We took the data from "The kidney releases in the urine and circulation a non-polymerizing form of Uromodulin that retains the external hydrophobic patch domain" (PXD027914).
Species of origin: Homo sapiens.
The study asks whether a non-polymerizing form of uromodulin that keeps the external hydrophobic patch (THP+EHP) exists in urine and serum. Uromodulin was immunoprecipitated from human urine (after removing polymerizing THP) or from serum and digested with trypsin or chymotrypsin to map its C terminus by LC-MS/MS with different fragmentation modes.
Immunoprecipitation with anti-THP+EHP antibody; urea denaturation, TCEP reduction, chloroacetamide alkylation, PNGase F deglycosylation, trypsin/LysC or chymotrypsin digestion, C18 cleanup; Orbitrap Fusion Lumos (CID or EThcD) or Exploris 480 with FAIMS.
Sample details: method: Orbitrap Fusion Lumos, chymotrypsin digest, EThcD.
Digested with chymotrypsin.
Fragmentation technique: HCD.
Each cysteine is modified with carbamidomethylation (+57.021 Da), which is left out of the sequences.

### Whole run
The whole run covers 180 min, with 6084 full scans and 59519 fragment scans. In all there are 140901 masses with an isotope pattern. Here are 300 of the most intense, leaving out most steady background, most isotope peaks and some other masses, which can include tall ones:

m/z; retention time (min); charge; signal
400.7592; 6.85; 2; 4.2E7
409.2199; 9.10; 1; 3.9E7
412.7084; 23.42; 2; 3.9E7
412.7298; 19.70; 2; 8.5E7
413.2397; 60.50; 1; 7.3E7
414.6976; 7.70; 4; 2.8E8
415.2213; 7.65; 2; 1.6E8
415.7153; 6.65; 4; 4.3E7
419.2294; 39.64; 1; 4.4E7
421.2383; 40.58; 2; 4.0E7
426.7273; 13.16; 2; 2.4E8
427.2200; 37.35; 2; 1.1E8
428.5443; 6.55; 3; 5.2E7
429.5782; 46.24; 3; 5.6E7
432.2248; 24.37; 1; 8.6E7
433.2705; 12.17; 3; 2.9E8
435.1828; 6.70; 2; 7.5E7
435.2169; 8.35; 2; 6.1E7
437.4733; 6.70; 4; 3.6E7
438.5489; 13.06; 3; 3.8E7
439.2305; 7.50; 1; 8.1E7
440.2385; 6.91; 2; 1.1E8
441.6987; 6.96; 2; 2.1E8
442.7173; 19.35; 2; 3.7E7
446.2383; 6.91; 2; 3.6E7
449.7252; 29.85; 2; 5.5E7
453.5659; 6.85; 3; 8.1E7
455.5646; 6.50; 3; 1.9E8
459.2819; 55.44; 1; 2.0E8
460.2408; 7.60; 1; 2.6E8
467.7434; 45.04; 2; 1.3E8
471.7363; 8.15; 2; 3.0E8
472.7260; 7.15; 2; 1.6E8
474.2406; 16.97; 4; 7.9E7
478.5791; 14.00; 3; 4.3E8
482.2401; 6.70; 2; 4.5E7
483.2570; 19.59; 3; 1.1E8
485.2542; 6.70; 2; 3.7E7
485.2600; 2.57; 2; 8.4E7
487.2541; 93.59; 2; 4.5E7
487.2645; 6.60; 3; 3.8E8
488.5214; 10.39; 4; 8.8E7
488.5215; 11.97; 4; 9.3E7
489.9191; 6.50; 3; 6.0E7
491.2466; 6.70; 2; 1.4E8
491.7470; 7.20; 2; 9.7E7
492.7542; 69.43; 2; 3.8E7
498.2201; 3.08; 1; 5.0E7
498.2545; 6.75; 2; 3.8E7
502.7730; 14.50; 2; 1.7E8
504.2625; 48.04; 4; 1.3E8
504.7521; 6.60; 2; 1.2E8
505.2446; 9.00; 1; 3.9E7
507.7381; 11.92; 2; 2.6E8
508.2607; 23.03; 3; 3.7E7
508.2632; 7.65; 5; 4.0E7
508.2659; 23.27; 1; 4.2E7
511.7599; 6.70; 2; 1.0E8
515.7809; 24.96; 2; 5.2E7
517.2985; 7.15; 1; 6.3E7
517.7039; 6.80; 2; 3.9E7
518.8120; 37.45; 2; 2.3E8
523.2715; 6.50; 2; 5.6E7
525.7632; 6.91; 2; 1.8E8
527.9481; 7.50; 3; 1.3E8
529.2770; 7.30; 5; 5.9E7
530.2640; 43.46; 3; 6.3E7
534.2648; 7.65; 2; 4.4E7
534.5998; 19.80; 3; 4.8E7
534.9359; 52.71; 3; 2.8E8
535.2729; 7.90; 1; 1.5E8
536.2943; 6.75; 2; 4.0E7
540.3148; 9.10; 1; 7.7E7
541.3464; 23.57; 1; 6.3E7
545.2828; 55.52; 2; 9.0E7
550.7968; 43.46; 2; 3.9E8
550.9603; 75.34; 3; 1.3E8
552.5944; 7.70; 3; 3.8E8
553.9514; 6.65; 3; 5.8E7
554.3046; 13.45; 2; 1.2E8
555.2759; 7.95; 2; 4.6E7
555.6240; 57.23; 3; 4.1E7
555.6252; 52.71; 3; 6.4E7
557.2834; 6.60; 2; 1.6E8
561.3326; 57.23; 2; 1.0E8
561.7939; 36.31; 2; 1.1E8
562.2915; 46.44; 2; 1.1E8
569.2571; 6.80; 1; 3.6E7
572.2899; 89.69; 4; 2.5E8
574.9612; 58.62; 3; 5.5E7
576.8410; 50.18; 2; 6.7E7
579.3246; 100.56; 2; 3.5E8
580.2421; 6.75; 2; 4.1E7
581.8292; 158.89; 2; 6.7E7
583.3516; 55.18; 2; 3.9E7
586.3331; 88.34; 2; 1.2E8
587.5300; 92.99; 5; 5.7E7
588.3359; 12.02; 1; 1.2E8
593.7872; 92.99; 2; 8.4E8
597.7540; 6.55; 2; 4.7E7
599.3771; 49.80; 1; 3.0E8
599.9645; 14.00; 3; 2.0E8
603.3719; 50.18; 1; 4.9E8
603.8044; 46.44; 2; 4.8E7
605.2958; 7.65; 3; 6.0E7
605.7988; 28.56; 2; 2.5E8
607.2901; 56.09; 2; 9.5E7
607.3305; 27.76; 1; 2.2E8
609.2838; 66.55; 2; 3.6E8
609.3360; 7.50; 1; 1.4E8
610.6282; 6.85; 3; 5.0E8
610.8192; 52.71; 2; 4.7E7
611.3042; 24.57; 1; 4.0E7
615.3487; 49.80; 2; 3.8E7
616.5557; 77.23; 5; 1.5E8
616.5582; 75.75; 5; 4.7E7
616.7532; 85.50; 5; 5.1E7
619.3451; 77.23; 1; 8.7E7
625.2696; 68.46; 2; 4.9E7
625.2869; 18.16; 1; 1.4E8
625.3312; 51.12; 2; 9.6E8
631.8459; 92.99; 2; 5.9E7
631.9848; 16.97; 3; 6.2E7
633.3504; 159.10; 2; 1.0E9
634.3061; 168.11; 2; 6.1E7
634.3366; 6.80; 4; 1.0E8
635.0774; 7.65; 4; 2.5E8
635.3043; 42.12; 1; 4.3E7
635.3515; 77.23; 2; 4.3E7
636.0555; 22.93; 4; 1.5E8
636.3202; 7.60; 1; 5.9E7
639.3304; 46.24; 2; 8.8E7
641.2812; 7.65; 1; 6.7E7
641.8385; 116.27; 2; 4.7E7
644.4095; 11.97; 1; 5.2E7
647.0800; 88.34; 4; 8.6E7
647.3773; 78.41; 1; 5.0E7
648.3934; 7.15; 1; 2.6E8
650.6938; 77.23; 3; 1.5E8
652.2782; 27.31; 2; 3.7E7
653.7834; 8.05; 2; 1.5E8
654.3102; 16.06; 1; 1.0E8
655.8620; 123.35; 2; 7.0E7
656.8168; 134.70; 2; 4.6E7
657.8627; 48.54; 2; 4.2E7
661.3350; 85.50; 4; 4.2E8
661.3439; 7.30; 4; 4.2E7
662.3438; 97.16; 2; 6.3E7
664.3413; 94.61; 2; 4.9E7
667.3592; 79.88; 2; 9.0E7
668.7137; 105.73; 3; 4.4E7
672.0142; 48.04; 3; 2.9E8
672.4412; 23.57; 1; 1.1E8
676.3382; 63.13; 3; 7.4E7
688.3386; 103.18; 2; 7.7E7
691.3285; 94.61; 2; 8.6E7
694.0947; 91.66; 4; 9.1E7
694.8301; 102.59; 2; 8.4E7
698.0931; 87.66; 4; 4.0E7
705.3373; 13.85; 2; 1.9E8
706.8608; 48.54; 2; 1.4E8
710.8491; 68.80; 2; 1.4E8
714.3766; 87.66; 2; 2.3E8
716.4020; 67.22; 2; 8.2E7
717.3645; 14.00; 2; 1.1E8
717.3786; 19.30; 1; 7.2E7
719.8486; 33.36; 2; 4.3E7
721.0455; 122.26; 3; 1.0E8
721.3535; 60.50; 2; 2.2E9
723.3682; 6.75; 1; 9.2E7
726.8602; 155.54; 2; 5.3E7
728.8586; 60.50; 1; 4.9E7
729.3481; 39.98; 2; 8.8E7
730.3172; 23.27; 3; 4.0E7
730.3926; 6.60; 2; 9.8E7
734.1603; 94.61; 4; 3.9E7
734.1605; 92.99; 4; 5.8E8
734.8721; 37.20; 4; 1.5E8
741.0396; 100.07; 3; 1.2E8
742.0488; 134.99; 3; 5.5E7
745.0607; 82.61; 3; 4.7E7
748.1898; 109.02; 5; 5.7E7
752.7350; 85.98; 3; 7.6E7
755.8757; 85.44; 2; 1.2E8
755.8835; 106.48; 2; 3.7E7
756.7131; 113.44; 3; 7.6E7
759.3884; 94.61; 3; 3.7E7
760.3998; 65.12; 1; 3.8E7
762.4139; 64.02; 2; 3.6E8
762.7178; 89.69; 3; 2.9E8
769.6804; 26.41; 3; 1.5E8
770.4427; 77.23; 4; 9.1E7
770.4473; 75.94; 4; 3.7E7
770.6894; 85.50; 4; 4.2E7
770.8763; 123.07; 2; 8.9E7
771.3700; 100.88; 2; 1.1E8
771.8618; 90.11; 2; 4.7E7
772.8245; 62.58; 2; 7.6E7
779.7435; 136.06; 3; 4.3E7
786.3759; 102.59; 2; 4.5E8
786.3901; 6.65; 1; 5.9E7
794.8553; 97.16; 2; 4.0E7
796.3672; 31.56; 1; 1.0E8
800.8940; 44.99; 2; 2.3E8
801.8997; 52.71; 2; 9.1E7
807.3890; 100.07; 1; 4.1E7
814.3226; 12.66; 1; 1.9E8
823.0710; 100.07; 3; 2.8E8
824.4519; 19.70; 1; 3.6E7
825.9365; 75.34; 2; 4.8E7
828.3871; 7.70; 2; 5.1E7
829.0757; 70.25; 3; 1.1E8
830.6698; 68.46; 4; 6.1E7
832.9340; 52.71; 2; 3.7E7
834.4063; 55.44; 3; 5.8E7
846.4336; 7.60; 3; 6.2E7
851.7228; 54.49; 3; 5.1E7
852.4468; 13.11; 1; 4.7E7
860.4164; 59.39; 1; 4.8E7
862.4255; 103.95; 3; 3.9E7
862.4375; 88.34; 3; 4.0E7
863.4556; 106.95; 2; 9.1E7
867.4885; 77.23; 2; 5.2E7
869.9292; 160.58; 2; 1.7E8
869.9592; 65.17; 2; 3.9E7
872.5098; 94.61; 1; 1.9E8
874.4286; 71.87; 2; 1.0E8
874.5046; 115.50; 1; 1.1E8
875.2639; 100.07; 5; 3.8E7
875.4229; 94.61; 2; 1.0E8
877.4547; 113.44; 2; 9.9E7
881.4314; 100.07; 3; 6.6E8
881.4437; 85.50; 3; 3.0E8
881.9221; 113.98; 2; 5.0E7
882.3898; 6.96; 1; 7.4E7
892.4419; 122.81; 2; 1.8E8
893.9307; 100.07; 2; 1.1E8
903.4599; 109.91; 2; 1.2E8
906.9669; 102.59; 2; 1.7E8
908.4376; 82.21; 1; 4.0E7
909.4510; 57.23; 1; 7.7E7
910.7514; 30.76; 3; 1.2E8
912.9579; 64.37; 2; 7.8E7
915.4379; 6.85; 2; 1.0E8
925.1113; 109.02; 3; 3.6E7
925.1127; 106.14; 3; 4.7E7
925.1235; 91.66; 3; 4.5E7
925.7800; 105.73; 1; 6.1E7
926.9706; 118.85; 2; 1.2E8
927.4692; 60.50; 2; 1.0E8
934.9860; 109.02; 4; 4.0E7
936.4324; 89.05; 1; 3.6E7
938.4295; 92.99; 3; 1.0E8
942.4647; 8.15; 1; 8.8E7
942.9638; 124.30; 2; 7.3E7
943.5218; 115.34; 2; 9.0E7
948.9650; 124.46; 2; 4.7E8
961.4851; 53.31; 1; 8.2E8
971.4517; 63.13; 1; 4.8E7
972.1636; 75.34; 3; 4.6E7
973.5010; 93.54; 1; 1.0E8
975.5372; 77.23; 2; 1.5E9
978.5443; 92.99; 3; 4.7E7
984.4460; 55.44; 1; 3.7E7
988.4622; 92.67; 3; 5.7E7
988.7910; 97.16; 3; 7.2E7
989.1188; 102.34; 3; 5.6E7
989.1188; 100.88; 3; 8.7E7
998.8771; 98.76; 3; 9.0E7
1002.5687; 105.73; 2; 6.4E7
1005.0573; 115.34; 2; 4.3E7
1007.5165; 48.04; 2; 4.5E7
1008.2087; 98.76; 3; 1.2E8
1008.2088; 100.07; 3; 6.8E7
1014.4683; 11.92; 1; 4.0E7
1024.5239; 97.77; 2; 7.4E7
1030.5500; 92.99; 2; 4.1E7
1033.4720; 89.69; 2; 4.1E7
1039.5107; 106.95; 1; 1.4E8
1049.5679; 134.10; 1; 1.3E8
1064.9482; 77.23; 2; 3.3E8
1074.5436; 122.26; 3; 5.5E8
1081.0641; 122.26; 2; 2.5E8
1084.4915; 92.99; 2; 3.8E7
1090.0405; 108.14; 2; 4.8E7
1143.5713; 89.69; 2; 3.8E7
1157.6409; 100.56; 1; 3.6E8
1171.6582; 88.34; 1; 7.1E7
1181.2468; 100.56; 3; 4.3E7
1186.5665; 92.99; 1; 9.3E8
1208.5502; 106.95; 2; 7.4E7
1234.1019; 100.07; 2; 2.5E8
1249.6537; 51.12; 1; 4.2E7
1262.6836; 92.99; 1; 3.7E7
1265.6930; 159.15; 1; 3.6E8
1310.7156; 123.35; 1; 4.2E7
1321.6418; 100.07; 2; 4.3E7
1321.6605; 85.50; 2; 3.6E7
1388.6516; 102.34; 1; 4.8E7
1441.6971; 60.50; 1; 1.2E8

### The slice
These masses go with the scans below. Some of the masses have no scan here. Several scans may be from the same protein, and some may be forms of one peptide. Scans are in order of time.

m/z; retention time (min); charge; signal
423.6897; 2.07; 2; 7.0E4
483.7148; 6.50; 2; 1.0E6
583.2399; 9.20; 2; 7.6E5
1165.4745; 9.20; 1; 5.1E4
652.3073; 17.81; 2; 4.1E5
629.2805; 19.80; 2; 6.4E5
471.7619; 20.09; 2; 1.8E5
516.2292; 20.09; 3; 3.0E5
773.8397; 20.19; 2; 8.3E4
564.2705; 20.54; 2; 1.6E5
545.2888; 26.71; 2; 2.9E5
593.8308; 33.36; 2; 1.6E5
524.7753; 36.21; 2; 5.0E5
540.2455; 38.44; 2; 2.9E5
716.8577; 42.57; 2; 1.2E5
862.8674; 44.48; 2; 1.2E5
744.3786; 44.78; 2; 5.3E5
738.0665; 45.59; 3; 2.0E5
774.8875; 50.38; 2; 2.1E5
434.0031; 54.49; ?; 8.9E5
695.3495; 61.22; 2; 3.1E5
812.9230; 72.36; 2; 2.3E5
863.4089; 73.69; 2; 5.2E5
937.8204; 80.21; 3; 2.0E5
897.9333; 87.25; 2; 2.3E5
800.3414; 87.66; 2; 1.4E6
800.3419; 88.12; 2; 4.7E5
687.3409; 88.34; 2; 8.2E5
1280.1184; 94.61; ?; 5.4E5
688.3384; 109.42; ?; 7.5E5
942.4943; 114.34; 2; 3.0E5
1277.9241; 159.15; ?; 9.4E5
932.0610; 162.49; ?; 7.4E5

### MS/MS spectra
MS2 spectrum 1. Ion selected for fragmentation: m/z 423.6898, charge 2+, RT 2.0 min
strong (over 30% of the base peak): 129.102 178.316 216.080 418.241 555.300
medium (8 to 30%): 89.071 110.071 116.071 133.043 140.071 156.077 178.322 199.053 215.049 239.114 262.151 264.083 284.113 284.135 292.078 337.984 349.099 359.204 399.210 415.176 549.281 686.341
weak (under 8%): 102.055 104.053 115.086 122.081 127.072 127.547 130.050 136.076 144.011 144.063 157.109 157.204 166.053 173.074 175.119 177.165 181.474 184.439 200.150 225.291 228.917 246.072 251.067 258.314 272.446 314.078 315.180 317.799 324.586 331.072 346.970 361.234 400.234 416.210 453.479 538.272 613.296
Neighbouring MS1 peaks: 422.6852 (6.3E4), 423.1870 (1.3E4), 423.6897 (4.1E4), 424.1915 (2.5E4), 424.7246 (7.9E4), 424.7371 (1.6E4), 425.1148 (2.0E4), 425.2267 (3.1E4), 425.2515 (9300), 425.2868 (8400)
Proposed peptide: CMGVSRH (0.99)
Source protein: Basement membrane-specific heparan sulfate proteoglycan core protein (HSPG2, P98160)
Peak assignments: y1+ = 156.08; y3+ = 399.21; y5+ = 555.30; y6+ = 686.34; b2+ = 292.08; b3+ = 349.10; y5-NH3+ = 538.27; a1+ = 133.04; a2+ = 264.08; p-NH3++ = 415.18; GVSR internal = 400.23; imm M = 104.05; imm H = 110.07

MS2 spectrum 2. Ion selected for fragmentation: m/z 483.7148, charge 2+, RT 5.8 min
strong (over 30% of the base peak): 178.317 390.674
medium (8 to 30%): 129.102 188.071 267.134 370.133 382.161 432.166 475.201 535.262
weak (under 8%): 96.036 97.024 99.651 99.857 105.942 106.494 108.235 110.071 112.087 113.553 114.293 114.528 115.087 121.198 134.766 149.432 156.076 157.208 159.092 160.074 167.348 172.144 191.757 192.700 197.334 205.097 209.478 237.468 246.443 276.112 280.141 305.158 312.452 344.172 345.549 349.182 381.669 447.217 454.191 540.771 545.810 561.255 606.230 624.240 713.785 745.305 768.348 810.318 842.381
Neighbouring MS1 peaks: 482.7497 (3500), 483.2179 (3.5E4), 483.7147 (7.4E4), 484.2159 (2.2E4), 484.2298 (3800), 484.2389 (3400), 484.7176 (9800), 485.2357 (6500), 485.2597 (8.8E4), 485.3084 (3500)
Proposed peptide: RCDSSRW (0.85)
Source protein: Fibronectin (FN1, P02751)
Peak assignments: y1+ = 205.10; y4+ = 535.26; y6+ = 810.32; b3+ = 432.17; b5+ = 606.23; b6++ = 381.67; y2-NH3+ = 344.17; b6-NH3+ = 745.31; p-NH3++ = 475.20; imm R-NH3 = 112.09; imm W = 159.09

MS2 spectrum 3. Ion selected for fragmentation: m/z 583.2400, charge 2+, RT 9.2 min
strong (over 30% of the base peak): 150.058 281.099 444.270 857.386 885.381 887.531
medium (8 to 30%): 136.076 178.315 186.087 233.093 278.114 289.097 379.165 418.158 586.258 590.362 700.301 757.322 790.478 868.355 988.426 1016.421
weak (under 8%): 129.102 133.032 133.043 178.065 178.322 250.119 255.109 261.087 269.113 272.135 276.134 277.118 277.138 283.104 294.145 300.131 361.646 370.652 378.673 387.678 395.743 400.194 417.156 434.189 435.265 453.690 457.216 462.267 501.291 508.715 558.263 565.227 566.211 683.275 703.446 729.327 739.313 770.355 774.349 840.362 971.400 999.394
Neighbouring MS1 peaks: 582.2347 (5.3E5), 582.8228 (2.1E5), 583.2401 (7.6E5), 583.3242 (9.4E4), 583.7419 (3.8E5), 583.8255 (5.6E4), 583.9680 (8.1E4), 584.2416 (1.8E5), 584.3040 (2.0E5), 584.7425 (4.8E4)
Proposed peptide: DRQGENGQMM (0.99)
Source protein: Fibronectin (FN1, P02751)
Peak assignments: y1+ = 150.06; y2+ = 281.10; b2+ = 272.14; b3+ = 400.19; b4+ = 457.22; b5+ = 586.26; b6+ = 700.30; b7+ = 757.32; b7++ = 379.17; b8+ = 885.38; b9+ = 1016.42; b9++ = 508.72; b2-NH3+ = 255.11; b6-NH3+ = 683.28; b7-H2O+ = 739.31; b7-NH3++ = 370.65; b8-NH3+ = 868.36; b8-H2O++ = 434.19; b9-NH3+ = 999.39; a5+ = 558.26; a7+ = 729.33; a8+ = 857.39; a9+ = 988.43; QG internal = 186.09; NGQ internal = 300.13

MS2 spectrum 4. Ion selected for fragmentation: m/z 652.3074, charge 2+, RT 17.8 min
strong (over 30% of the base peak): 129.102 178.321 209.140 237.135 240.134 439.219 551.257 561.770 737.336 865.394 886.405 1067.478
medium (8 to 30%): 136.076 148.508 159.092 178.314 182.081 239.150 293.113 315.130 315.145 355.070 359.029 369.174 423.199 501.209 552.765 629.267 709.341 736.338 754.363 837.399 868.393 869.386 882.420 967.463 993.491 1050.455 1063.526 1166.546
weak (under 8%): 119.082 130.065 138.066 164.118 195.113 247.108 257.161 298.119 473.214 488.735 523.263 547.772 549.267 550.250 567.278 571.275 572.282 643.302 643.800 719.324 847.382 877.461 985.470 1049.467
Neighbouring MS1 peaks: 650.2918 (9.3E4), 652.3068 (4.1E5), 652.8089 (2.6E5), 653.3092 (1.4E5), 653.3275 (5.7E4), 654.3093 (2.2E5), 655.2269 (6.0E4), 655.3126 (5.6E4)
Proposed peptide: HVGEQWQKEY (0.99)
Source protein: Fibronectin (FN1, P02751)
Peak assignments: y1+ = 182.08; y3+ = 439.22; y4+ = 567.28; y8+ = 1067.48; y9+ = 1166.55; b2+ = 237.14; b4+ = 423.20; b5+ = 551.26; b6+ = 737.34; b6++ = 369.17; b7+ = 865.39; b8+ = 993.49; b9++ = 561.77; y2-H2O+ = 293.11; y4-H2O+ = 549.27; y4-NH3+ = 550.25; y8-H2O+ = 1049.47; y8-NH3+ = 1050.46; b6-H2O+ = 719.32; b7-H2O+ = 847.38; b8-NH3++ = 488.74; b9-H2O++ = 552.77; a2+ = 209.14; a5+ = 523.26; a6+ = 709.34; a7+ = 837.40; p-H2O++ = 643.30; p-NH3++ = 643.80; QK internal = 257.16; GEQ internal = 315.13; QW internal = 315.15; GEQW internal = 501.21; WQKE internal = 572.28; imm Y = 136.08; imm W = 159.09

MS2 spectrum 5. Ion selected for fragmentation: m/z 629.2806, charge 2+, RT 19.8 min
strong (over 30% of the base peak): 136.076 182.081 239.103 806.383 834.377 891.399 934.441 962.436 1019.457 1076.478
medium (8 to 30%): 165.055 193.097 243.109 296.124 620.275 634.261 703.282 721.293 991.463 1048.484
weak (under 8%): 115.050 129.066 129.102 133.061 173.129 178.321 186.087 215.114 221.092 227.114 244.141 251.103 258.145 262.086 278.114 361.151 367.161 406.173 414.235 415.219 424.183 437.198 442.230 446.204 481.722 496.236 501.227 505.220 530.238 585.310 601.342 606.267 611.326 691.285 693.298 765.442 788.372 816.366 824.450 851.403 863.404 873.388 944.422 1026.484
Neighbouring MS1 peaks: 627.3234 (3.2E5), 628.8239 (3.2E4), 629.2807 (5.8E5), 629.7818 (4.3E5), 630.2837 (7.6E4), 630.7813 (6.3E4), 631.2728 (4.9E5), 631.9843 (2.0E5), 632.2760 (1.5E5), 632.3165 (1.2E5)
Proposed peptide: SRTCESLGAGGY (0.99)
Source protein: Basement membrane-specific heparan sulfate proteoglycan core protein (HSPG2, P98160)
Peak assignments: y1+ = 182.08; y2+ = 239.10; y3+ = 296.12; y4+ = 367.16; y5+ = 424.18; b2+ = 244.14; b4+ = 505.22; b5+ = 634.26; b6+ = 721.29; b6++ = 361.15; b7+ = 834.38; b8+ = 891.40; b8++ = 446.20; b9+ = 962.44; b9++ = 481.72; b10+ = 1019.46; b11+ = 1076.48; y2-H2O+ = 221.09; y3-H2O+ = 278.11; b2-NH3+ = 227.11; b6-H2O+ = 703.28; b7-H2O+ = 816.37; b8-H2O+ = 873.39; b8-H2O++ = 437.20; b9-H2O+ = 944.42; b10-H2O++ = 501.23; a5+ = 606.27; a6+ = 693.30; a7+ = 806.38; a8+ = 863.40; a9+ = 934.44; a10+ = 991.46; a11+ = 1048.48; p-H2O++ = 620.28; GG internal = 115.05; GA internal = 129.07; GAG internal = 186.09; GAGG internal = 243.11; SLG internal = 258.15; TC internal = 262.09; imm Y = 136.08

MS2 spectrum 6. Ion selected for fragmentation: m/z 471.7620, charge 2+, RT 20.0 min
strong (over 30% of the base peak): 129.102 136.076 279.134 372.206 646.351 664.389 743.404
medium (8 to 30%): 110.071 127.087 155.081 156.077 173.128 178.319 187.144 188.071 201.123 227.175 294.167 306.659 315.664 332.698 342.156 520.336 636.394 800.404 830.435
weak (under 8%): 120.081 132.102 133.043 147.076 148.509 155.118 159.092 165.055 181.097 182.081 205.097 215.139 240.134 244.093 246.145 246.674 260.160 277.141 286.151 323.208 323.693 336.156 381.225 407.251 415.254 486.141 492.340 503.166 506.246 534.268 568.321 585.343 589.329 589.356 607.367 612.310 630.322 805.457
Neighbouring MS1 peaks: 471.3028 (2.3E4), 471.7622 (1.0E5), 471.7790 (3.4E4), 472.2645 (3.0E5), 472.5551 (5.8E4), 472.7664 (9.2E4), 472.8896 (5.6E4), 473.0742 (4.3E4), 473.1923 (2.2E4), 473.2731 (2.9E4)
Proposed peptide: HRLLSGPY (0.98)
Source protein: Basement membrane-specific heparan sulfate proteoglycan core protein (HSPG2, P98160)
Peak assignments: y1+ = 182.08; y2+ = 279.13; y3+ = 336.16; y7+ = 805.46; b2+ = 294.17; b3+ = 407.25; b4+ = 520.34; b5+ = 607.37; b6+ = 664.39; b6++ = 332.70; b7++ = 381.23; b2-NH3+ = 277.14; b5-H2O+ = 589.36; b6-H2O++ = 323.69; a4+ = 492.34; a6+ = 636.39; imm H = 110.07; imm Y = 136.08

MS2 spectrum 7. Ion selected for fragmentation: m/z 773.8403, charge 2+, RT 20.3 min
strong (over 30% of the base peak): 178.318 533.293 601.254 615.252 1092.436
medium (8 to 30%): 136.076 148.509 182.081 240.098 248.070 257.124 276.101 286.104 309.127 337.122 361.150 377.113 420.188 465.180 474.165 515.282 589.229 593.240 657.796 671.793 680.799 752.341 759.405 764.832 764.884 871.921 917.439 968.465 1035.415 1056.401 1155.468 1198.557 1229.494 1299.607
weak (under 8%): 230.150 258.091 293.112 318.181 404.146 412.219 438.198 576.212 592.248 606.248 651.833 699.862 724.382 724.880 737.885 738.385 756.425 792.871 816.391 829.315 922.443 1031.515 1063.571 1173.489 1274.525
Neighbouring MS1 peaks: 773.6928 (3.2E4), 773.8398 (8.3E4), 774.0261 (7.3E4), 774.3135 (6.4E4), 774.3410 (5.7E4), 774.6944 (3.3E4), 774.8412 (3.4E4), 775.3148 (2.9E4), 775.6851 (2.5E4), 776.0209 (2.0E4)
Proposed peptide: SCTTEGRQDGHLW (0.99)
Source protein: Fibronectin (FN1, P02751)
Peak assignments: y2+ = 318.18; y8+ = 968.47; y10+ = 1198.56; y11+ = 1299.61; b2+ = 248.07; b9+ = 1035.42; b10+ = 1092.44; b11+ = 1229.49; b11++ = 615.25; b12++ = 671.79; b11-H2O++ = 606.25; p-H2O++ = 764.83

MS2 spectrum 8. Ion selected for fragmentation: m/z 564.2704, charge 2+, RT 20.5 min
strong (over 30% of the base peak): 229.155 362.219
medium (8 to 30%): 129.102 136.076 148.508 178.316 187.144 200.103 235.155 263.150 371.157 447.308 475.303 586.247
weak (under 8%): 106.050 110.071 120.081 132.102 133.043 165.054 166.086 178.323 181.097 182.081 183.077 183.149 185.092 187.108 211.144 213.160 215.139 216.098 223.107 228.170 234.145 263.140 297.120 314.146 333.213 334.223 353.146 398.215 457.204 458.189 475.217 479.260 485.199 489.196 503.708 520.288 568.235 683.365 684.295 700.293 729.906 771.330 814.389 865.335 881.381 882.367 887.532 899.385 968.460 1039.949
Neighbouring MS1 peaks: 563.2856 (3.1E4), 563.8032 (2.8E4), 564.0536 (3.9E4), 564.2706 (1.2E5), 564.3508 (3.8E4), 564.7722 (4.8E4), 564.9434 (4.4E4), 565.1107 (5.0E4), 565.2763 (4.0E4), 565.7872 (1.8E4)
Proposed peptide: AQNPSGESQPL (0.95)
Source protein: Fibronectin (FN1, P02751)
Peak assignments: y1+ = 132.10; y2+ = 229.16; y8+ = 814.39; b2+ = 200.10; b3+ = 314.15; b7+ = 684.30; b8+ = 771.33; b9+ = 899.39; y2-H2O+ = 211.14; b2-NH3+ = 183.08; b3-NH3+ = 297.12; b9-H2O+ = 881.38; b9-NH3+ = 882.37; PSGE internal = 371.16; PSGES internal = 458.19; PSGESQ internal = 586.25

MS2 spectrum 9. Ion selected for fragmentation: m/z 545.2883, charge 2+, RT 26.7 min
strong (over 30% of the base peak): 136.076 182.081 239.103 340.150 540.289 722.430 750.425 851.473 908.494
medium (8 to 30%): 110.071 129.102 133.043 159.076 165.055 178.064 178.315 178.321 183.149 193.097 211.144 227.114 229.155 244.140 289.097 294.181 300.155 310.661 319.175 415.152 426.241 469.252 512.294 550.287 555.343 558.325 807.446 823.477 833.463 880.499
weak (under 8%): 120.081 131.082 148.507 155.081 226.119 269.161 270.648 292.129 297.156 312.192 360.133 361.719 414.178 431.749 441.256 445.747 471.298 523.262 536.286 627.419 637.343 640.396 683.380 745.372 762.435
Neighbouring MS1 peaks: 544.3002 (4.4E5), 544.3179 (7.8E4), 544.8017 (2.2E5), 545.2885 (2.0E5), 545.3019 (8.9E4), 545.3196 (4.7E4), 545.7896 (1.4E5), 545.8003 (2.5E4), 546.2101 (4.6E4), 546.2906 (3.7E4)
Proposed peptide: SRPQAPITGY (0.99)
Source protein: Fibronectin (FN1, P02751)
Peak assignments: y1+ = 182.08; y2+ = 239.10; y3+ = 340.15; y5+ = 550.29; b2+ = 244.14; b4+ = 469.25; b5+ = 540.29; b5++ = 270.65; b6+ = 637.34; b6++ = 319.18; b7+ = 750.43; b8+ = 851.47; b8++ = 426.24; b9+ = 908.49; b2-NH3+ = 227.11; b5-NH3+ = 523.26; b6-NH3++ = 310.66; b8-H2O+ = 833.46; b9-H2O++ = 445.75; a4+ = 441.26; a5+ = 512.29; a7+ = 722.43; a8+ = 823.48; a9+ = 880.50; p-H2O++ = 536.29; TG-CO internal = 131.08; TG internal = 159.08; PI-CO internal = 183.15; PI internal = 211.14; PQ internal = 226.12; PIT-H2O internal = 294.18; PQA internal = 297.16; PIT internal = 312.19; imm Y = 136.08

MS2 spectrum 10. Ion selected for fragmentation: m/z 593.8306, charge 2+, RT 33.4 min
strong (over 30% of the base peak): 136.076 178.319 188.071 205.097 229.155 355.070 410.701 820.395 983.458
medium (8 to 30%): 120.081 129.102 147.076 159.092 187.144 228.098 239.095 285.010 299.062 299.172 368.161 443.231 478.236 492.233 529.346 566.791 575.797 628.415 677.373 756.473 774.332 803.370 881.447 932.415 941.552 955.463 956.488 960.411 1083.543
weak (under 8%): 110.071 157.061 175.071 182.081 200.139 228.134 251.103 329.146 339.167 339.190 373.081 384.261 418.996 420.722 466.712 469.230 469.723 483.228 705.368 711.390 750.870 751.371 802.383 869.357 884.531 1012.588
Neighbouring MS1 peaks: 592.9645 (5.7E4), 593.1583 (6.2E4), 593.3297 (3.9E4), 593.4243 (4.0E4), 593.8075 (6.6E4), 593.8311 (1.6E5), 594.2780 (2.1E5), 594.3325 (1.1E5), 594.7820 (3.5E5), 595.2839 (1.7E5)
Proposed peptide: SSAGQQVARAVL (0.90)
Source protein: Basement membrane-specific heparan sulfate proteoglycan core protein (HSPG2, P98160)
Peak assignments: y5+ = 529.35; y6+ = 628.42; y7+ = 756.47; y8+ = 884.53; y9+ = 941.55; y10+ = 1012.59; b2+ = 175.07; b9++ = 443.23; b10+ = 956.49; b2-H2O+ = 157.06; b3-H2O+ = 228.10; a2+ = 147.08

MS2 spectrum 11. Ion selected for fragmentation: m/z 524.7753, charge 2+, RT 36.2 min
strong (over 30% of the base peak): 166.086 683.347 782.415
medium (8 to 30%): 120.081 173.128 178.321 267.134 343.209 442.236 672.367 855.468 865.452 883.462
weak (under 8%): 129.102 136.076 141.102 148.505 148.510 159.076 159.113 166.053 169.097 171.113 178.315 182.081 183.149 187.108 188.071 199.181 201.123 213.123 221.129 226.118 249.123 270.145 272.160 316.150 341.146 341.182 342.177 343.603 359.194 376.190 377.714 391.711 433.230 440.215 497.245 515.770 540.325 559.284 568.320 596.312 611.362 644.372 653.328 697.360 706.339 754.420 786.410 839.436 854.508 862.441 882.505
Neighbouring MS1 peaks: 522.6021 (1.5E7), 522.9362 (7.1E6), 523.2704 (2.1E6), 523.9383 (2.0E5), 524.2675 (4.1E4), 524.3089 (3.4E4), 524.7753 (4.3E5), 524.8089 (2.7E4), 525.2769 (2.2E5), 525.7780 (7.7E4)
Proposed peptide: SVRPGADVTF (0.99)
Source protein: Basement membrane-specific heparan sulfate proteoglycan core protein (HSPG2, P98160)
Peak assignments: y1+ = 166.09; y2+ = 267.13; y7+ = 706.34; y8+ = 862.44; b2+ = 187.11; b3+ = 343.21; b6+ = 568.32; b7+ = 683.35; b7++ = 342.18; b8+ = 782.42; b8++ = 391.71; b9+ = 883.46; b9++ = 442.24; y2-H2O+ = 249.12; b2-H2O+ = 169.10; b9-H2O+ = 865.45; b9-H2O++ = 433.23; a2+ = 159.11; a6+ = 540.33; a8+ = 754.42; a9+ = 855.47; p-H2O++ = 515.77; VT-CO internal = 173.13; VT internal = 201.12; PGA internal = 226.12; DVT internal = 316.15; PGAD internal = 341.15; PGADV internal = 440.22; imm F = 120.08

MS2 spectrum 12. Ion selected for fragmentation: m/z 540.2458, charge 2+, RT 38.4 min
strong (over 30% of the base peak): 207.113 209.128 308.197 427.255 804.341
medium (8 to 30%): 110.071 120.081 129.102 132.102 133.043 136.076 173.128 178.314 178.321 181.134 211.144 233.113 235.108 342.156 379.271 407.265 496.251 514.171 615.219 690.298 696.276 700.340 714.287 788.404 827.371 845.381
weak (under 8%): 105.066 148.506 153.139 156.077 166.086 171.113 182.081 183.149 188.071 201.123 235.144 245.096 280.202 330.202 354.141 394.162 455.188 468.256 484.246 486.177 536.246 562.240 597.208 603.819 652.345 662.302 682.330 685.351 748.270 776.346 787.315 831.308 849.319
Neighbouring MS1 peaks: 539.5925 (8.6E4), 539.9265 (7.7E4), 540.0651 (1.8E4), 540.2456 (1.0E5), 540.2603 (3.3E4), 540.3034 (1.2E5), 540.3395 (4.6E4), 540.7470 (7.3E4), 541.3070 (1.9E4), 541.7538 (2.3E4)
Proposed peptide: SFCTDHTVL (0.95)
Source protein: Fibronectin (FN1, P02751)
Peak assignments: y1+ = 132.10; y4++ = 235.14; y6+ = 685.35; y7+ = 845.38; b2+ = 235.11; b6+ = 748.27; b7+ = 849.32; y7-H2O+ = 827.37; b7-H2O+ = 831.31; a2+ = 207.11; TDH internal = 354.14; TDHT internal = 455.19; CTDH internal = 514.17; imm H = 110.07; imm F = 120.08; imm C(cam) = 133.04

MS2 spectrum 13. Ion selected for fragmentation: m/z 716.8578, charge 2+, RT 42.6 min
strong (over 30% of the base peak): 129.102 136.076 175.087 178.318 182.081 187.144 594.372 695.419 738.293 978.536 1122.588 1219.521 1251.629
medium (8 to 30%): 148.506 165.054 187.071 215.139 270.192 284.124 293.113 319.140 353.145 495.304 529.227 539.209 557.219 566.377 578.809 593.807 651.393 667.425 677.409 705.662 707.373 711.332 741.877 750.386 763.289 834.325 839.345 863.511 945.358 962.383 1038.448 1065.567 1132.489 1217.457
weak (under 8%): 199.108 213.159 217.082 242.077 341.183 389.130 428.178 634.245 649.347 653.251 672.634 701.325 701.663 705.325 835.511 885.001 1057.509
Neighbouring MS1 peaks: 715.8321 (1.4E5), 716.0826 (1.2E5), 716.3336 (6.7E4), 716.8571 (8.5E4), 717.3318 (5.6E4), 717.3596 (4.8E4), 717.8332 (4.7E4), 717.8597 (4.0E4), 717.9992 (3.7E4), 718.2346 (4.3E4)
Proposed peptide: RIPQVTPADSGEY (0.99)
Source protein: Basement membrane-specific heparan sulfate proteoglycan core protein (HSPG2, P98160)
Peak assignments: y1+ = 182.08; y7+ = 738.29; y8+ = 839.35; b2+ = 270.19; b4+ = 495.30; b5+ = 594.37; b6+ = 695.42; b8+ = 863.51; b9+ = 978.54; b10+ = 1065.57; b11+ = 1122.59; b12+ = 1251.63; y2-H2O+ = 293.11; b6-H2O+ = 677.41; a5+ = 566.38; a6+ = 667.43; a8+ = 835.51; PAD internal = 284.12; DSGE internal = 389.13; PADSG internal = 428.18; PADSGE internal = 557.22; imm Y = 136.08

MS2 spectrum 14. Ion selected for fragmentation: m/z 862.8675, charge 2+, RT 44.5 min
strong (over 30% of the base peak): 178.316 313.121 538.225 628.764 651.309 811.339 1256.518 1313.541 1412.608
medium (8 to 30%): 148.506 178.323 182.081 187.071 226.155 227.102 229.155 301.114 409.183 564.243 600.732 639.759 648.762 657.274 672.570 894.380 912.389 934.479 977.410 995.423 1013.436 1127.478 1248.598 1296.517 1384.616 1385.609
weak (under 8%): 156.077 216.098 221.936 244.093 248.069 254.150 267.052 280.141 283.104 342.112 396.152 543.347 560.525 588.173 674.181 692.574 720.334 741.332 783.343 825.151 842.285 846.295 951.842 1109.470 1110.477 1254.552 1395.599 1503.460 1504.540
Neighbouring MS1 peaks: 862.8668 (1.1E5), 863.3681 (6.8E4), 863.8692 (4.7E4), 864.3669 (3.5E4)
Proposed peptide: AAHEEICTTNEGVMY (0.99)
Source protein: Fibronectin (FN1, P02751)
Peak assignments: y1+ = 182.08; y2+ = 313.12; b3+ = 280.14; b4+ = 409.18; b5+ = 538.23; b6+ = 651.31; b7+ = 811.34; b8+ = 912.39; b9+ = 1013.44; b10+ = 1127.48; b10++ = 564.24; b11+ = 1256.52; b11++ = 628.76; b12+ = 1313.54; b12++ = 657.27; b13+ = 1412.61; b8-H2O+ = 894.38; b9-H2O+ = 995.42; b10-H2O+ = 1109.47; b12-NH3+ = 1296.52; b12-NH3++ = 648.76; a7+ = 783.34; a13+ = 1384.62; EG internal = 187.07; TN internal = 216.10; NE internal = 244.09; NEG-H2O internal = 283.10; NEG internal = 301.11; HEE internal = 396.15; b10-H2O+ isotope = 1110.48; a13+ isotope = 1385.61

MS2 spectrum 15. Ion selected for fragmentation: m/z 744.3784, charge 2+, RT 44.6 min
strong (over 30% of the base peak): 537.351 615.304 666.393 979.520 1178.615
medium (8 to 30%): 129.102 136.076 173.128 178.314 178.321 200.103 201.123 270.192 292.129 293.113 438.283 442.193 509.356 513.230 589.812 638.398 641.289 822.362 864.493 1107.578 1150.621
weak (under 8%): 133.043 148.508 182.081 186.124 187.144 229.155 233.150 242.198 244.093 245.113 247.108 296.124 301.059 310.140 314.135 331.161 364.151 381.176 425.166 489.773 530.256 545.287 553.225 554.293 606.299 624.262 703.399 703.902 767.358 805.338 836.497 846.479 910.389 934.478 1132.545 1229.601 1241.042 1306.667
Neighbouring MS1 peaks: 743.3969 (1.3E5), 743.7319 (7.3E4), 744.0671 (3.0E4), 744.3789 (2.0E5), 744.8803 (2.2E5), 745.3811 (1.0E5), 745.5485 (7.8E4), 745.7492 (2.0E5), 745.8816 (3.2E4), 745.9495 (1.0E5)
Proposed peptide: RLPAVEPTDQAQY (0.99)
Source protein: Basement membrane-specific heparan sulfate proteoglycan core protein (HSPG2, P98160)
Peak assignments: y1+ = 182.08; y2+ = 310.14; y3+ = 381.18; y5+ = 624.26; y7+ = 822.36; b2+ = 270.19; b4+ = 438.28; b5+ = 537.35; b6+ = 666.39; b8+ = 864.49; b9+ = 979.52; b10+ = 1107.58; b10++ = 554.29; b11+ = 1178.62; b11++ = 589.81; b12+ = 1306.67; y2-H2O+ = 292.13; y2-NH3+ = 293.11; y3-NH3+ = 364.15; y7-NH3+ = 805.34; b8-H2O+ = 846.48; b10-H2O++ = 545.29; a2+ = 242.20; a5+ = 509.36; a6+ = 638.40; a8+ = 836.50; a11+ = 1150.62; QA internal = 200.10; DQ internal = 244.09; PTD-H2O internal = 296.12; PTD internal = 314.14; PTDQ internal = 442.19; PTDQA internal = 513.23; PTDQAQ internal = 641.29; imm Y = 136.08

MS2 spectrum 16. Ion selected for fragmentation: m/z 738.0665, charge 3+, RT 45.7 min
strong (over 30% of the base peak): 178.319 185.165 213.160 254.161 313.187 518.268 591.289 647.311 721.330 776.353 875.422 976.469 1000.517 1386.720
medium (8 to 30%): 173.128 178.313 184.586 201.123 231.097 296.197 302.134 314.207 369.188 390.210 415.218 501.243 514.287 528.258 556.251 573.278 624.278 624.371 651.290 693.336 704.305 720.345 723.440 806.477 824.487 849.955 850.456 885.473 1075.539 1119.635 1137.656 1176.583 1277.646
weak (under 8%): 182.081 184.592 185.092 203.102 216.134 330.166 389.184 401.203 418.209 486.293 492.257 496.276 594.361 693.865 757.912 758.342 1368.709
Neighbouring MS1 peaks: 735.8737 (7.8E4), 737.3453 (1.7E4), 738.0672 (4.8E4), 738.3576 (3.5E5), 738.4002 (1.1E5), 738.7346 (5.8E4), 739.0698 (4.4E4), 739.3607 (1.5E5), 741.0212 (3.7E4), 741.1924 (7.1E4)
Proposed peptide: LVTEAPSKPITVTVEEQRSQ (0.99)
Source protein: Basement membrane-specific heparan sulfate proteoglycan core protein (HSPG2, P98160)
Peak assignments: y3+ = 390.21; y4+ = 518.27; y5+ = 647.31; y6+ = 776.35; y7+ = 875.42; y8+ = 976.47; y9+ = 1075.54; y10+ = 1176.58; y12+ = 1386.72; y12++ = 693.87; y13++ = 757.91; y15++ = 849.96; y16++ = 885.47; y18++ = 1000.52; b2+ = 213.16; b3+ = 314.21; b5+ = 514.29; b11+ = 1137.66; y4-NH3+ = 501.24; y6-H2O+ = 758.34; y12-H2O+ = 1368.71; b3-H2O+ = 296.20; b5-H2O+ = 496.28; b11-H2O+ = 1119.64; a2+ = 185.17; a5+ = 486.29; VT-CO internal = 173.13; PS internal = 185.09; VT internal = 201.12; TE-CO internal = 203.10; SK internal = 216.13; TE internal = 231.10; TEA internal = 302.13; PSK internal = 313.19; VTE internal = 330.17; VTEA internal = 401.20; PSKPIT internal = 624.37; y15++ isotope = 850.46

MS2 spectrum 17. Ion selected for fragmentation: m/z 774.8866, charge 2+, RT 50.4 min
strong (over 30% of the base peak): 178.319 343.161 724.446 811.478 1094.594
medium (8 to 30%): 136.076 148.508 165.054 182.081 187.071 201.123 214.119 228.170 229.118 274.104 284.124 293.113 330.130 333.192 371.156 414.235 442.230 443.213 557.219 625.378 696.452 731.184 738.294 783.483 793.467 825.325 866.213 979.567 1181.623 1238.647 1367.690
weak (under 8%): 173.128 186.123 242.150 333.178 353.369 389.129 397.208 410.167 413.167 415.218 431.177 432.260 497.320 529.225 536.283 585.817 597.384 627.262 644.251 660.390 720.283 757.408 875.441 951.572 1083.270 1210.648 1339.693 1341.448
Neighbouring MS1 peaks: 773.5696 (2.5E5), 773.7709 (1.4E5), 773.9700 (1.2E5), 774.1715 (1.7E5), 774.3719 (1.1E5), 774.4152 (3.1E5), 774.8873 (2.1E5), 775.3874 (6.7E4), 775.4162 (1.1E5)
Proposed peptide: LRLNQVSPADSGEY (0.99)
Source protein: Basement membrane-specific heparan sulfate proteoglycan core protein (HSPG2, P98160)
Peak assignments: y1+ = 182.08; y7+ = 738.29; y8+ = 825.33; b4+ = 497.32; b5+ = 625.38; b6+ = 724.45; b7+ = 811.48; b9+ = 979.57; b10+ = 1094.59; b11+ = 1181.62; b12+ = 1238.65; b13+ = 1367.69; y2-H2O+ = 293.11; y7-H2O+ = 720.28; b7-H2O+ = 793.47; a5+ = 597.38; a6+ = 696.45; a7+ = 783.48; a9+ = 951.57; a12+ = 1210.65; a13+ = 1339.69; ADS internal = 274.10; PAD internal = 284.12; SPAD internal = 371.16; DSGE internal = 389.13; PADSGE internal = 557.22; imm Y = 136.08

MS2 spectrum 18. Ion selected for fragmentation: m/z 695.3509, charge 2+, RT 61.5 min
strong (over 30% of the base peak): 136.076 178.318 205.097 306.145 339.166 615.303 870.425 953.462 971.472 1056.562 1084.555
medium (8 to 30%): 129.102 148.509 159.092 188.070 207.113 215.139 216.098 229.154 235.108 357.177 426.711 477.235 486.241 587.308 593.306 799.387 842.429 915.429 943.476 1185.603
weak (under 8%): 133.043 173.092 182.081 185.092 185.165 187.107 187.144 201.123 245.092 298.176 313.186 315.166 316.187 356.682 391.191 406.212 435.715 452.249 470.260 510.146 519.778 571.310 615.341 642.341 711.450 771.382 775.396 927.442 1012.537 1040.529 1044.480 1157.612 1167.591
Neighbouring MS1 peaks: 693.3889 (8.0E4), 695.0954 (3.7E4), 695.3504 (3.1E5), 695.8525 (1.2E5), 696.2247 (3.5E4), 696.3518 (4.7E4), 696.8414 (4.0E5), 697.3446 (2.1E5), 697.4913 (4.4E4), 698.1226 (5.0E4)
Proposed peptide: CRAAGVPSATITW (0.99)
Source protein: Basement membrane-specific heparan sulfate proteoglycan core protein (HSPG2, P98160)
Peak assignments: y1+ = 205.10; y2+ = 306.15; y7+ = 775.40; y12++ = 615.34; b6+ = 615.30; b7++ = 356.68; b8+ = 799.39; b9+ = 870.43; b9++ = 435.72; b10+ = 971.47; b10++ = 486.24; b11+ = 1084.56; b12+ = 1185.60; b12++ = 593.31; b8-H2O++ = 391.19; b9-H2O++ = 426.71; b10-H2O+ = 953.46; b10-H2O++ = 477.24; b12-H2O+ = 1167.59; a1+ = 133.04; a6+ = 587.31; a9+ = 842.43; a10+ = 943.48; a11+ = 1056.56; a12+ = 1157.61; AT internal = 173.09; PS internal = 185.09; TI-CO internal = 187.14; TI internal = 215.14; TIT-H2O internal = 298.18; TIT internal = 316.19; PSAT internal = 357.18; PSATI internal = 470.26; PSATIT internal = 571.31; imm W = 159.09

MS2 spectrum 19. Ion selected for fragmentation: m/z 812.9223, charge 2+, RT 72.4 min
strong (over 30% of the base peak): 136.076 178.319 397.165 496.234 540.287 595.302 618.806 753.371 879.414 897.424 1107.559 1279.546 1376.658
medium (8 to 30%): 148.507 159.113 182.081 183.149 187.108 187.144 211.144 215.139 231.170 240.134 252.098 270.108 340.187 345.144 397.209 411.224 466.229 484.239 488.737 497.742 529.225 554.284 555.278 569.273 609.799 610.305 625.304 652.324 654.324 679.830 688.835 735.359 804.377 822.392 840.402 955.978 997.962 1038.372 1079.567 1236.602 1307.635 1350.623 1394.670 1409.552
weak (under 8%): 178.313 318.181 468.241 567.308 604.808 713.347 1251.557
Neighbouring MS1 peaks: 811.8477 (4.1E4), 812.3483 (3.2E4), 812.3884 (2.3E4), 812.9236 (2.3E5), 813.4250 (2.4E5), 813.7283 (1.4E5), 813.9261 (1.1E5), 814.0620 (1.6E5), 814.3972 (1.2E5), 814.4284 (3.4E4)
Proposed peptide: VCHVVGTSGPLEASVL (0.99)
Source protein: Basement membrane-specific heparan sulfate proteoglycan core protein (HSPG2, P98160)
Peak assignments: y2+ = 231.17; b3+ = 397.17; b4+ = 496.23; b5+ = 595.30; b6+ = 652.32; b7+ = 753.37; b8+ = 840.40; b9+ = 897.42; b10++ = 497.74; b11+ = 1107.56; b11++ = 554.28; b12+ = 1236.60; b12++ = 618.81; b13+ = 1307.64; b13++ = 654.32; b14+ = 1394.67; b7-H2O+ = 735.36; b8-H2O+ = 822.39; b9-H2O+ = 879.41; b10-H2O++ = 488.74; b12-H2O++ = 609.80; b14-H2O+ = 1376.66; b14-H2O++ = 688.84; a4+ = 468.24; a5+ = 567.31; a11+ = 1079.57; SV-CO internal = 159.11; PL-CO internal = 183.15; SV internal = 187.11; PL internal = 211.14; PLE internal = 340.19; GPLE internal = 397.21; PLEA internal = 411.22; b12-H2O++ isotope = 610.31

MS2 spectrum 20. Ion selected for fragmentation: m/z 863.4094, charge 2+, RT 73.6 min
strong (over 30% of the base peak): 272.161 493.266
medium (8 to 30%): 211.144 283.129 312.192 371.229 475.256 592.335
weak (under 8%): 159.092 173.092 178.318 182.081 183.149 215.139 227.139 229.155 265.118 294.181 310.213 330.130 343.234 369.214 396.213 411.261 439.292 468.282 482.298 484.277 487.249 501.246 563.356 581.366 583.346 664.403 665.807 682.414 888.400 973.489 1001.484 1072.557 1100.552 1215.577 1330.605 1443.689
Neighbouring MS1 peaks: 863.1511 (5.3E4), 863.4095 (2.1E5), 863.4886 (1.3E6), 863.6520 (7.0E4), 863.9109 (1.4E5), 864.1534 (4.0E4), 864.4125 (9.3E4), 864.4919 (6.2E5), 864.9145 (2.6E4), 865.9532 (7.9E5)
Proposed peptide: SQLRDQCIVDDITY (0.99)
Source protein: Fibronectin (FN1, P02751)
Peak assignments: y1+ = 182.08; y2+ = 283.13; y3+ = 396.21; b7+ = 888.40; b8+ = 1001.48; b8++ = 501.25; b9+ = 1100.55; b10+ = 1215.58; b11+ = 1330.61; b11++ = 665.81; b12+ = 1443.69; y2-H2O+ = 265.12; a8+ = 973.49; a9+ = 1072.56

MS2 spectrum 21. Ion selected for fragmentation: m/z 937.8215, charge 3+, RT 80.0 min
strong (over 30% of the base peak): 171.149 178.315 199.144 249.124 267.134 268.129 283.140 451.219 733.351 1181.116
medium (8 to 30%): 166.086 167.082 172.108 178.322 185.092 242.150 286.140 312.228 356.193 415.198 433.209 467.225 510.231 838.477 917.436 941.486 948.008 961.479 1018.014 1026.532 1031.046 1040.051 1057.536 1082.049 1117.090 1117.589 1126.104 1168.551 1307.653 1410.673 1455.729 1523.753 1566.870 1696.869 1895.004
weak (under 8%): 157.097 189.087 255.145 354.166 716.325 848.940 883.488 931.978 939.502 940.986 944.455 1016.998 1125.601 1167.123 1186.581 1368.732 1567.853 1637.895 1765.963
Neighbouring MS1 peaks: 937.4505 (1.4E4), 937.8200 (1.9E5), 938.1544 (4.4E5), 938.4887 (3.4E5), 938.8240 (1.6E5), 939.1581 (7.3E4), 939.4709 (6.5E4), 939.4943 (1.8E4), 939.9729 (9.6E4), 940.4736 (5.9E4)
Proposed peptide: VVLQGNNIILEHHVAQEPSPGQPSTF (0.99)
Source protein: Basement membrane-specific heparan sulfate proteoglycan core protein (HSPG2, P98160)
Peak assignments: y1+ = 166.09; y2+ = 267.13; y3+ = 354.17; y4+ = 451.22; y7+ = 733.35; y9+ = 917.44; y22++ = 1186.58; b2+ = 199.14; b3+ = 312.23; b8+ = 838.48; b14+ = 1566.87; b16+ = 1765.96; b16++ = 883.49; b17+ = 1895.00; b17++ = 948.01; b19++ = 1040.05; b21++ = 1117.09; b22++ = 1181.12; y2-H2O+ = 249.12; y4-H2O+ = 433.21; y7-NH3+ = 716.33; b17-NH3++ = 939.50; b19-H2O++ = 1031.05; a2+ = 171.15; PS-CO internal = 157.10; PS-H2O internal = 167.08; PS internal = 185.09; ST internal = 189.09; LQ internal = 242.15; PST-H2O internal = 268.13; PGQ internal = 283.14; PST internal = 286.14; PSPGQ internal = 467.23; b21++ isotope = 1117.59

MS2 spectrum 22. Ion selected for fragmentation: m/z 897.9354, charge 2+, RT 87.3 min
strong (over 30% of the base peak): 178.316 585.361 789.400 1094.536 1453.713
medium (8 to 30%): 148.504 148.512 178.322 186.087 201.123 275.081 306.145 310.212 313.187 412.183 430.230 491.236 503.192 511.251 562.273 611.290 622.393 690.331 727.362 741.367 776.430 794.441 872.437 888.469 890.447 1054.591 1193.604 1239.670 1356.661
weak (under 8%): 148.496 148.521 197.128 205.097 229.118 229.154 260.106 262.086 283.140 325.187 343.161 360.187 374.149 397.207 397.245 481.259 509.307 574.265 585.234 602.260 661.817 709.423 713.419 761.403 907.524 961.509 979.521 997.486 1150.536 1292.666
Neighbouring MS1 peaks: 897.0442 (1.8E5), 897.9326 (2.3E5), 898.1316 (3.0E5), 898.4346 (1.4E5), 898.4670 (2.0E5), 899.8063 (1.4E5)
Proposed peptide: DLNCVVPGQAHAQVTW (0.99)
Source protein: Basement membrane-specific heparan sulfate proteoglycan core protein (HSPG2, P98160)
Peak assignments: y1+ = 205.10; y2+ = 306.15; y6+ = 741.37; y9+ = 997.49; y10+ = 1094.54; y11+ = 1193.60; y12+ = 1292.67; b2+ = 229.12; b3+ = 343.16; b4+ = 503.19; b5+ = 602.26; b5-NH3+ = 585.23; a2+ = 201.12; a5+ = 574.27; PGQ internal = 283.14; NCV internal = 374.15; PGQAH internal = 491.24; PGQAHA internal = 562.27

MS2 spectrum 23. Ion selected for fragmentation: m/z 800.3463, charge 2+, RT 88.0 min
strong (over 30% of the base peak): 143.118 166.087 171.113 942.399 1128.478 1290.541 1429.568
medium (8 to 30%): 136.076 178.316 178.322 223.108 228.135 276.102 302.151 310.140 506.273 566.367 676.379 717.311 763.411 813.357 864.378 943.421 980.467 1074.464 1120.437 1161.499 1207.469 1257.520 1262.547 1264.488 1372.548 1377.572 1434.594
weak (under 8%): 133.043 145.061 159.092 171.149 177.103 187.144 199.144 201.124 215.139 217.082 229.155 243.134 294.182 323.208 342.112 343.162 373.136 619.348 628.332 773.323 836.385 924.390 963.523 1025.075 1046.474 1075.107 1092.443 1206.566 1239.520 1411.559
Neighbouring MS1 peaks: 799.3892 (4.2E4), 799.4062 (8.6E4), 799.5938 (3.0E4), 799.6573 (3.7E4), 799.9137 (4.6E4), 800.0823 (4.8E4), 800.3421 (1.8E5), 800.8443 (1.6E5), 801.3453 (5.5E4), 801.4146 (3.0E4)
Proposed peptide: AVGDEWERMSESGF (0.90)
Source protein: Fibronectin (FN1, P02751)
Peak assignments: y1+ = 166.09; y2+ = 223.11; y3+ = 310.14; y7+ = 813.36; y8+ = 942.40; y9+ = 1128.48; y10+ = 1257.52; y11+ = 1372.55; y12+ = 1429.57; b2+ = 171.11; b3+ = 228.14; b4+ = 343.16; b8+ = 943.42; b9+ = 1074.46; b10+ = 1161.50; b11+ = 1290.54; b12+ = 1377.57; b13+ = 1434.59; y8-H2O+ = 924.39; y10-H2O+ = 1239.52; y12-H2O+ = 1411.56; a2+ = 143.12; a9+ = 1046.47; a11+ = 1262.55; SG internal = 145.06; SE internal = 217.08; imm W = 159.09

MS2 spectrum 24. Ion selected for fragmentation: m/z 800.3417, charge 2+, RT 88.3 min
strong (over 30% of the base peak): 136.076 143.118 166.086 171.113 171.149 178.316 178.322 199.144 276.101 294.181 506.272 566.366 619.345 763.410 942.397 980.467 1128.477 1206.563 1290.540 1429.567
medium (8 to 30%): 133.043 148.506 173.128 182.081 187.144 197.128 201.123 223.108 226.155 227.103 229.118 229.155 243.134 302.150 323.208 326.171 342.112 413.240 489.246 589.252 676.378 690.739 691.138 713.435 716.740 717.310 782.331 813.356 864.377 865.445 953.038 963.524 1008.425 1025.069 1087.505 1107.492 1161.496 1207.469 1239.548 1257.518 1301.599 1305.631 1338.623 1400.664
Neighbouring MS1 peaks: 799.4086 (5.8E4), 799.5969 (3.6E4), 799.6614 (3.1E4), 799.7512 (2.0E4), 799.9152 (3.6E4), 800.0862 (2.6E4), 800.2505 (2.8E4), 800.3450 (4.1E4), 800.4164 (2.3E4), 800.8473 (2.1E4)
The same precursor as scan 23 and at about the same time. The peaks in common include that scan's b11+, y1+, y2+, y7+, y8+, y9+, y10+ and y12+.
Proposed peptide: AVGDEWERMSESGF (0.99)
Source protein: Fibronectin (FN1, P02751)
Peak assignments: y1+ = 166.09; y2+ = 223.11; y7+ = 813.36; y8+ = 942.40; y9+ = 1128.48; y10+ = 1257.52; y12+ = 1429.57; b2+ = 171.11; b10+ = 1161.50; b11+ = 1290.54; a2+ = 143.12

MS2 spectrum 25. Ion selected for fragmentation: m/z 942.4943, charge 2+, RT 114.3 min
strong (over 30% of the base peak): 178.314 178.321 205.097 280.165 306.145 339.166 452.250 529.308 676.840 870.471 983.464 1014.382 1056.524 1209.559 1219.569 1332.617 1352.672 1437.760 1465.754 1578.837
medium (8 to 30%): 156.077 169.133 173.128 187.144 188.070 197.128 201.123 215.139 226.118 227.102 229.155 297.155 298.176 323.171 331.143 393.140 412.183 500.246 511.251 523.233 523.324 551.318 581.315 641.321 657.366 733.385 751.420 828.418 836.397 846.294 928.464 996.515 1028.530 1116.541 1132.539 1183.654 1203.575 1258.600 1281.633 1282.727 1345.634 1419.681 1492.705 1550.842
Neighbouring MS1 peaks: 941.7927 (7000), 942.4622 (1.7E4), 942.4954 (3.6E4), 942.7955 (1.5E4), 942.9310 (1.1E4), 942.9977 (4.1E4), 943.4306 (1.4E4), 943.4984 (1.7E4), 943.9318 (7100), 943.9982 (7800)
Proposed peptide: DLNCVVARQPQAIITW (0.99)
Source protein: Basement membrane-specific heparan sulfate proteoglycan core protein (HSPG2, P98160)
Peak assignments: y1+ = 205.10; y2+ = 306.15; y10+ = 1183.65; y11+ = 1282.73; b8+ = 928.46; b9+ = 1056.52; b11+ = 1281.63; b11++ = 641.32; b12+ = 1352.67; b12++ = 676.84; b13+ = 1465.75; b13++ = 733.39; b14+ = 1578.84; a2+ = 201.12; a9+ = 1028.53; a13+ = 1437.76; a14+ = 1550.84; PQA internal = 297.16; PQAII internal = 523.32

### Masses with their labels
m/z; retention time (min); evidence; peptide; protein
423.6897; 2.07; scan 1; CMGVSRH; HSPG2
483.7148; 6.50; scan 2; RCDSSRW; FN1
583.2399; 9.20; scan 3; DRQGENGQMM; FN1
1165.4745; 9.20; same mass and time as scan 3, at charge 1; DRQGENGQMM; FN1
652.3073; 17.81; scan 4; HVGEQWQKEY; FN1
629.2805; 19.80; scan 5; SRTCESLGAGGY; HSPG2
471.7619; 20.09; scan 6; HRLLSGPY; HSPG2
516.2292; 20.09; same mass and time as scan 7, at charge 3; SCTTEGRQDGHLW; FN1
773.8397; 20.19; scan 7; SCTTEGRQDGHLW; FN1
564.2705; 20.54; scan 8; AQNPSGESQPL; FN1
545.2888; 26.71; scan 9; SRPQAPITGY; FN1
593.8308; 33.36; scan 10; SSAGQQVARAVL; HSPG2
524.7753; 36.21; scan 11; SVRPGADVTF; HSPG2
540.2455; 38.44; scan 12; SFCTDHTVL; FN1
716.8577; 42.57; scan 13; RIPQVTPADSGEY; HSPG2
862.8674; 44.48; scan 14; AAHEEICTTNEGVMY; FN1
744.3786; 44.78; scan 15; RLPAVEPTDQAQY; HSPG2
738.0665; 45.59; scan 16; LVTEAPSKPITVTVEEQRSQ; HSPG2
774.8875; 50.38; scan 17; LRLNQVSPADSGEY; HSPG2
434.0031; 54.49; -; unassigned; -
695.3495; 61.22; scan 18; CRAAGVPSATITW; HSPG2
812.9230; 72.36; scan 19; VCHVVGTSGPLEASVL; HSPG2
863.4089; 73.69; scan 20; SQLRDQCIVDDITY; FN1
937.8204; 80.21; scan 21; VVLQGNNIILEHHVAQEPSPGQPSTF; HSPG2
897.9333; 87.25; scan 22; DLNCVVPGQAHAQVTW; HSPG2
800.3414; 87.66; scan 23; AVGDEWERMSESGF; FN1
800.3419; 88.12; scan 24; AVGDEWERMSESGF; FN1
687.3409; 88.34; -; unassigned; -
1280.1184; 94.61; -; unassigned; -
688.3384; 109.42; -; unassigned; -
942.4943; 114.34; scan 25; DLNCVVARQPQAIITW; HSPG2
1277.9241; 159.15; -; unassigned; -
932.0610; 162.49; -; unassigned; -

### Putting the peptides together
- Scans 1, 5, 6, 10, 11, 13, 15, 16, 17, 18, 19, 21, 22 and 25: 14 peptides of Basement membrane-specific heparan sulfate proteoglycan core protein (HSPG2, P98160). These scans cover residues 926-932, 982-989, 1030-1055, 1625-1636, 1762-1791, 1919-1931, 1937-1948, 1977-1989, 2170-2185, 2217-2232, 2586-2598, 2648-2663 and 2878-2891 of its 4391 residues.
- Scans 2, 3, 4, 7, 8, 9, 12, 14, 20, 23 and 24: 10 peptides of Fibronectin (FN1, P02751). These scans cover residues 373-385, 399-407, 464-478, 512-525, 832-841, 1705-1715, 2307-2320, 2335-2341, 2356-2365 and 2394-2403 of its 2477 residues.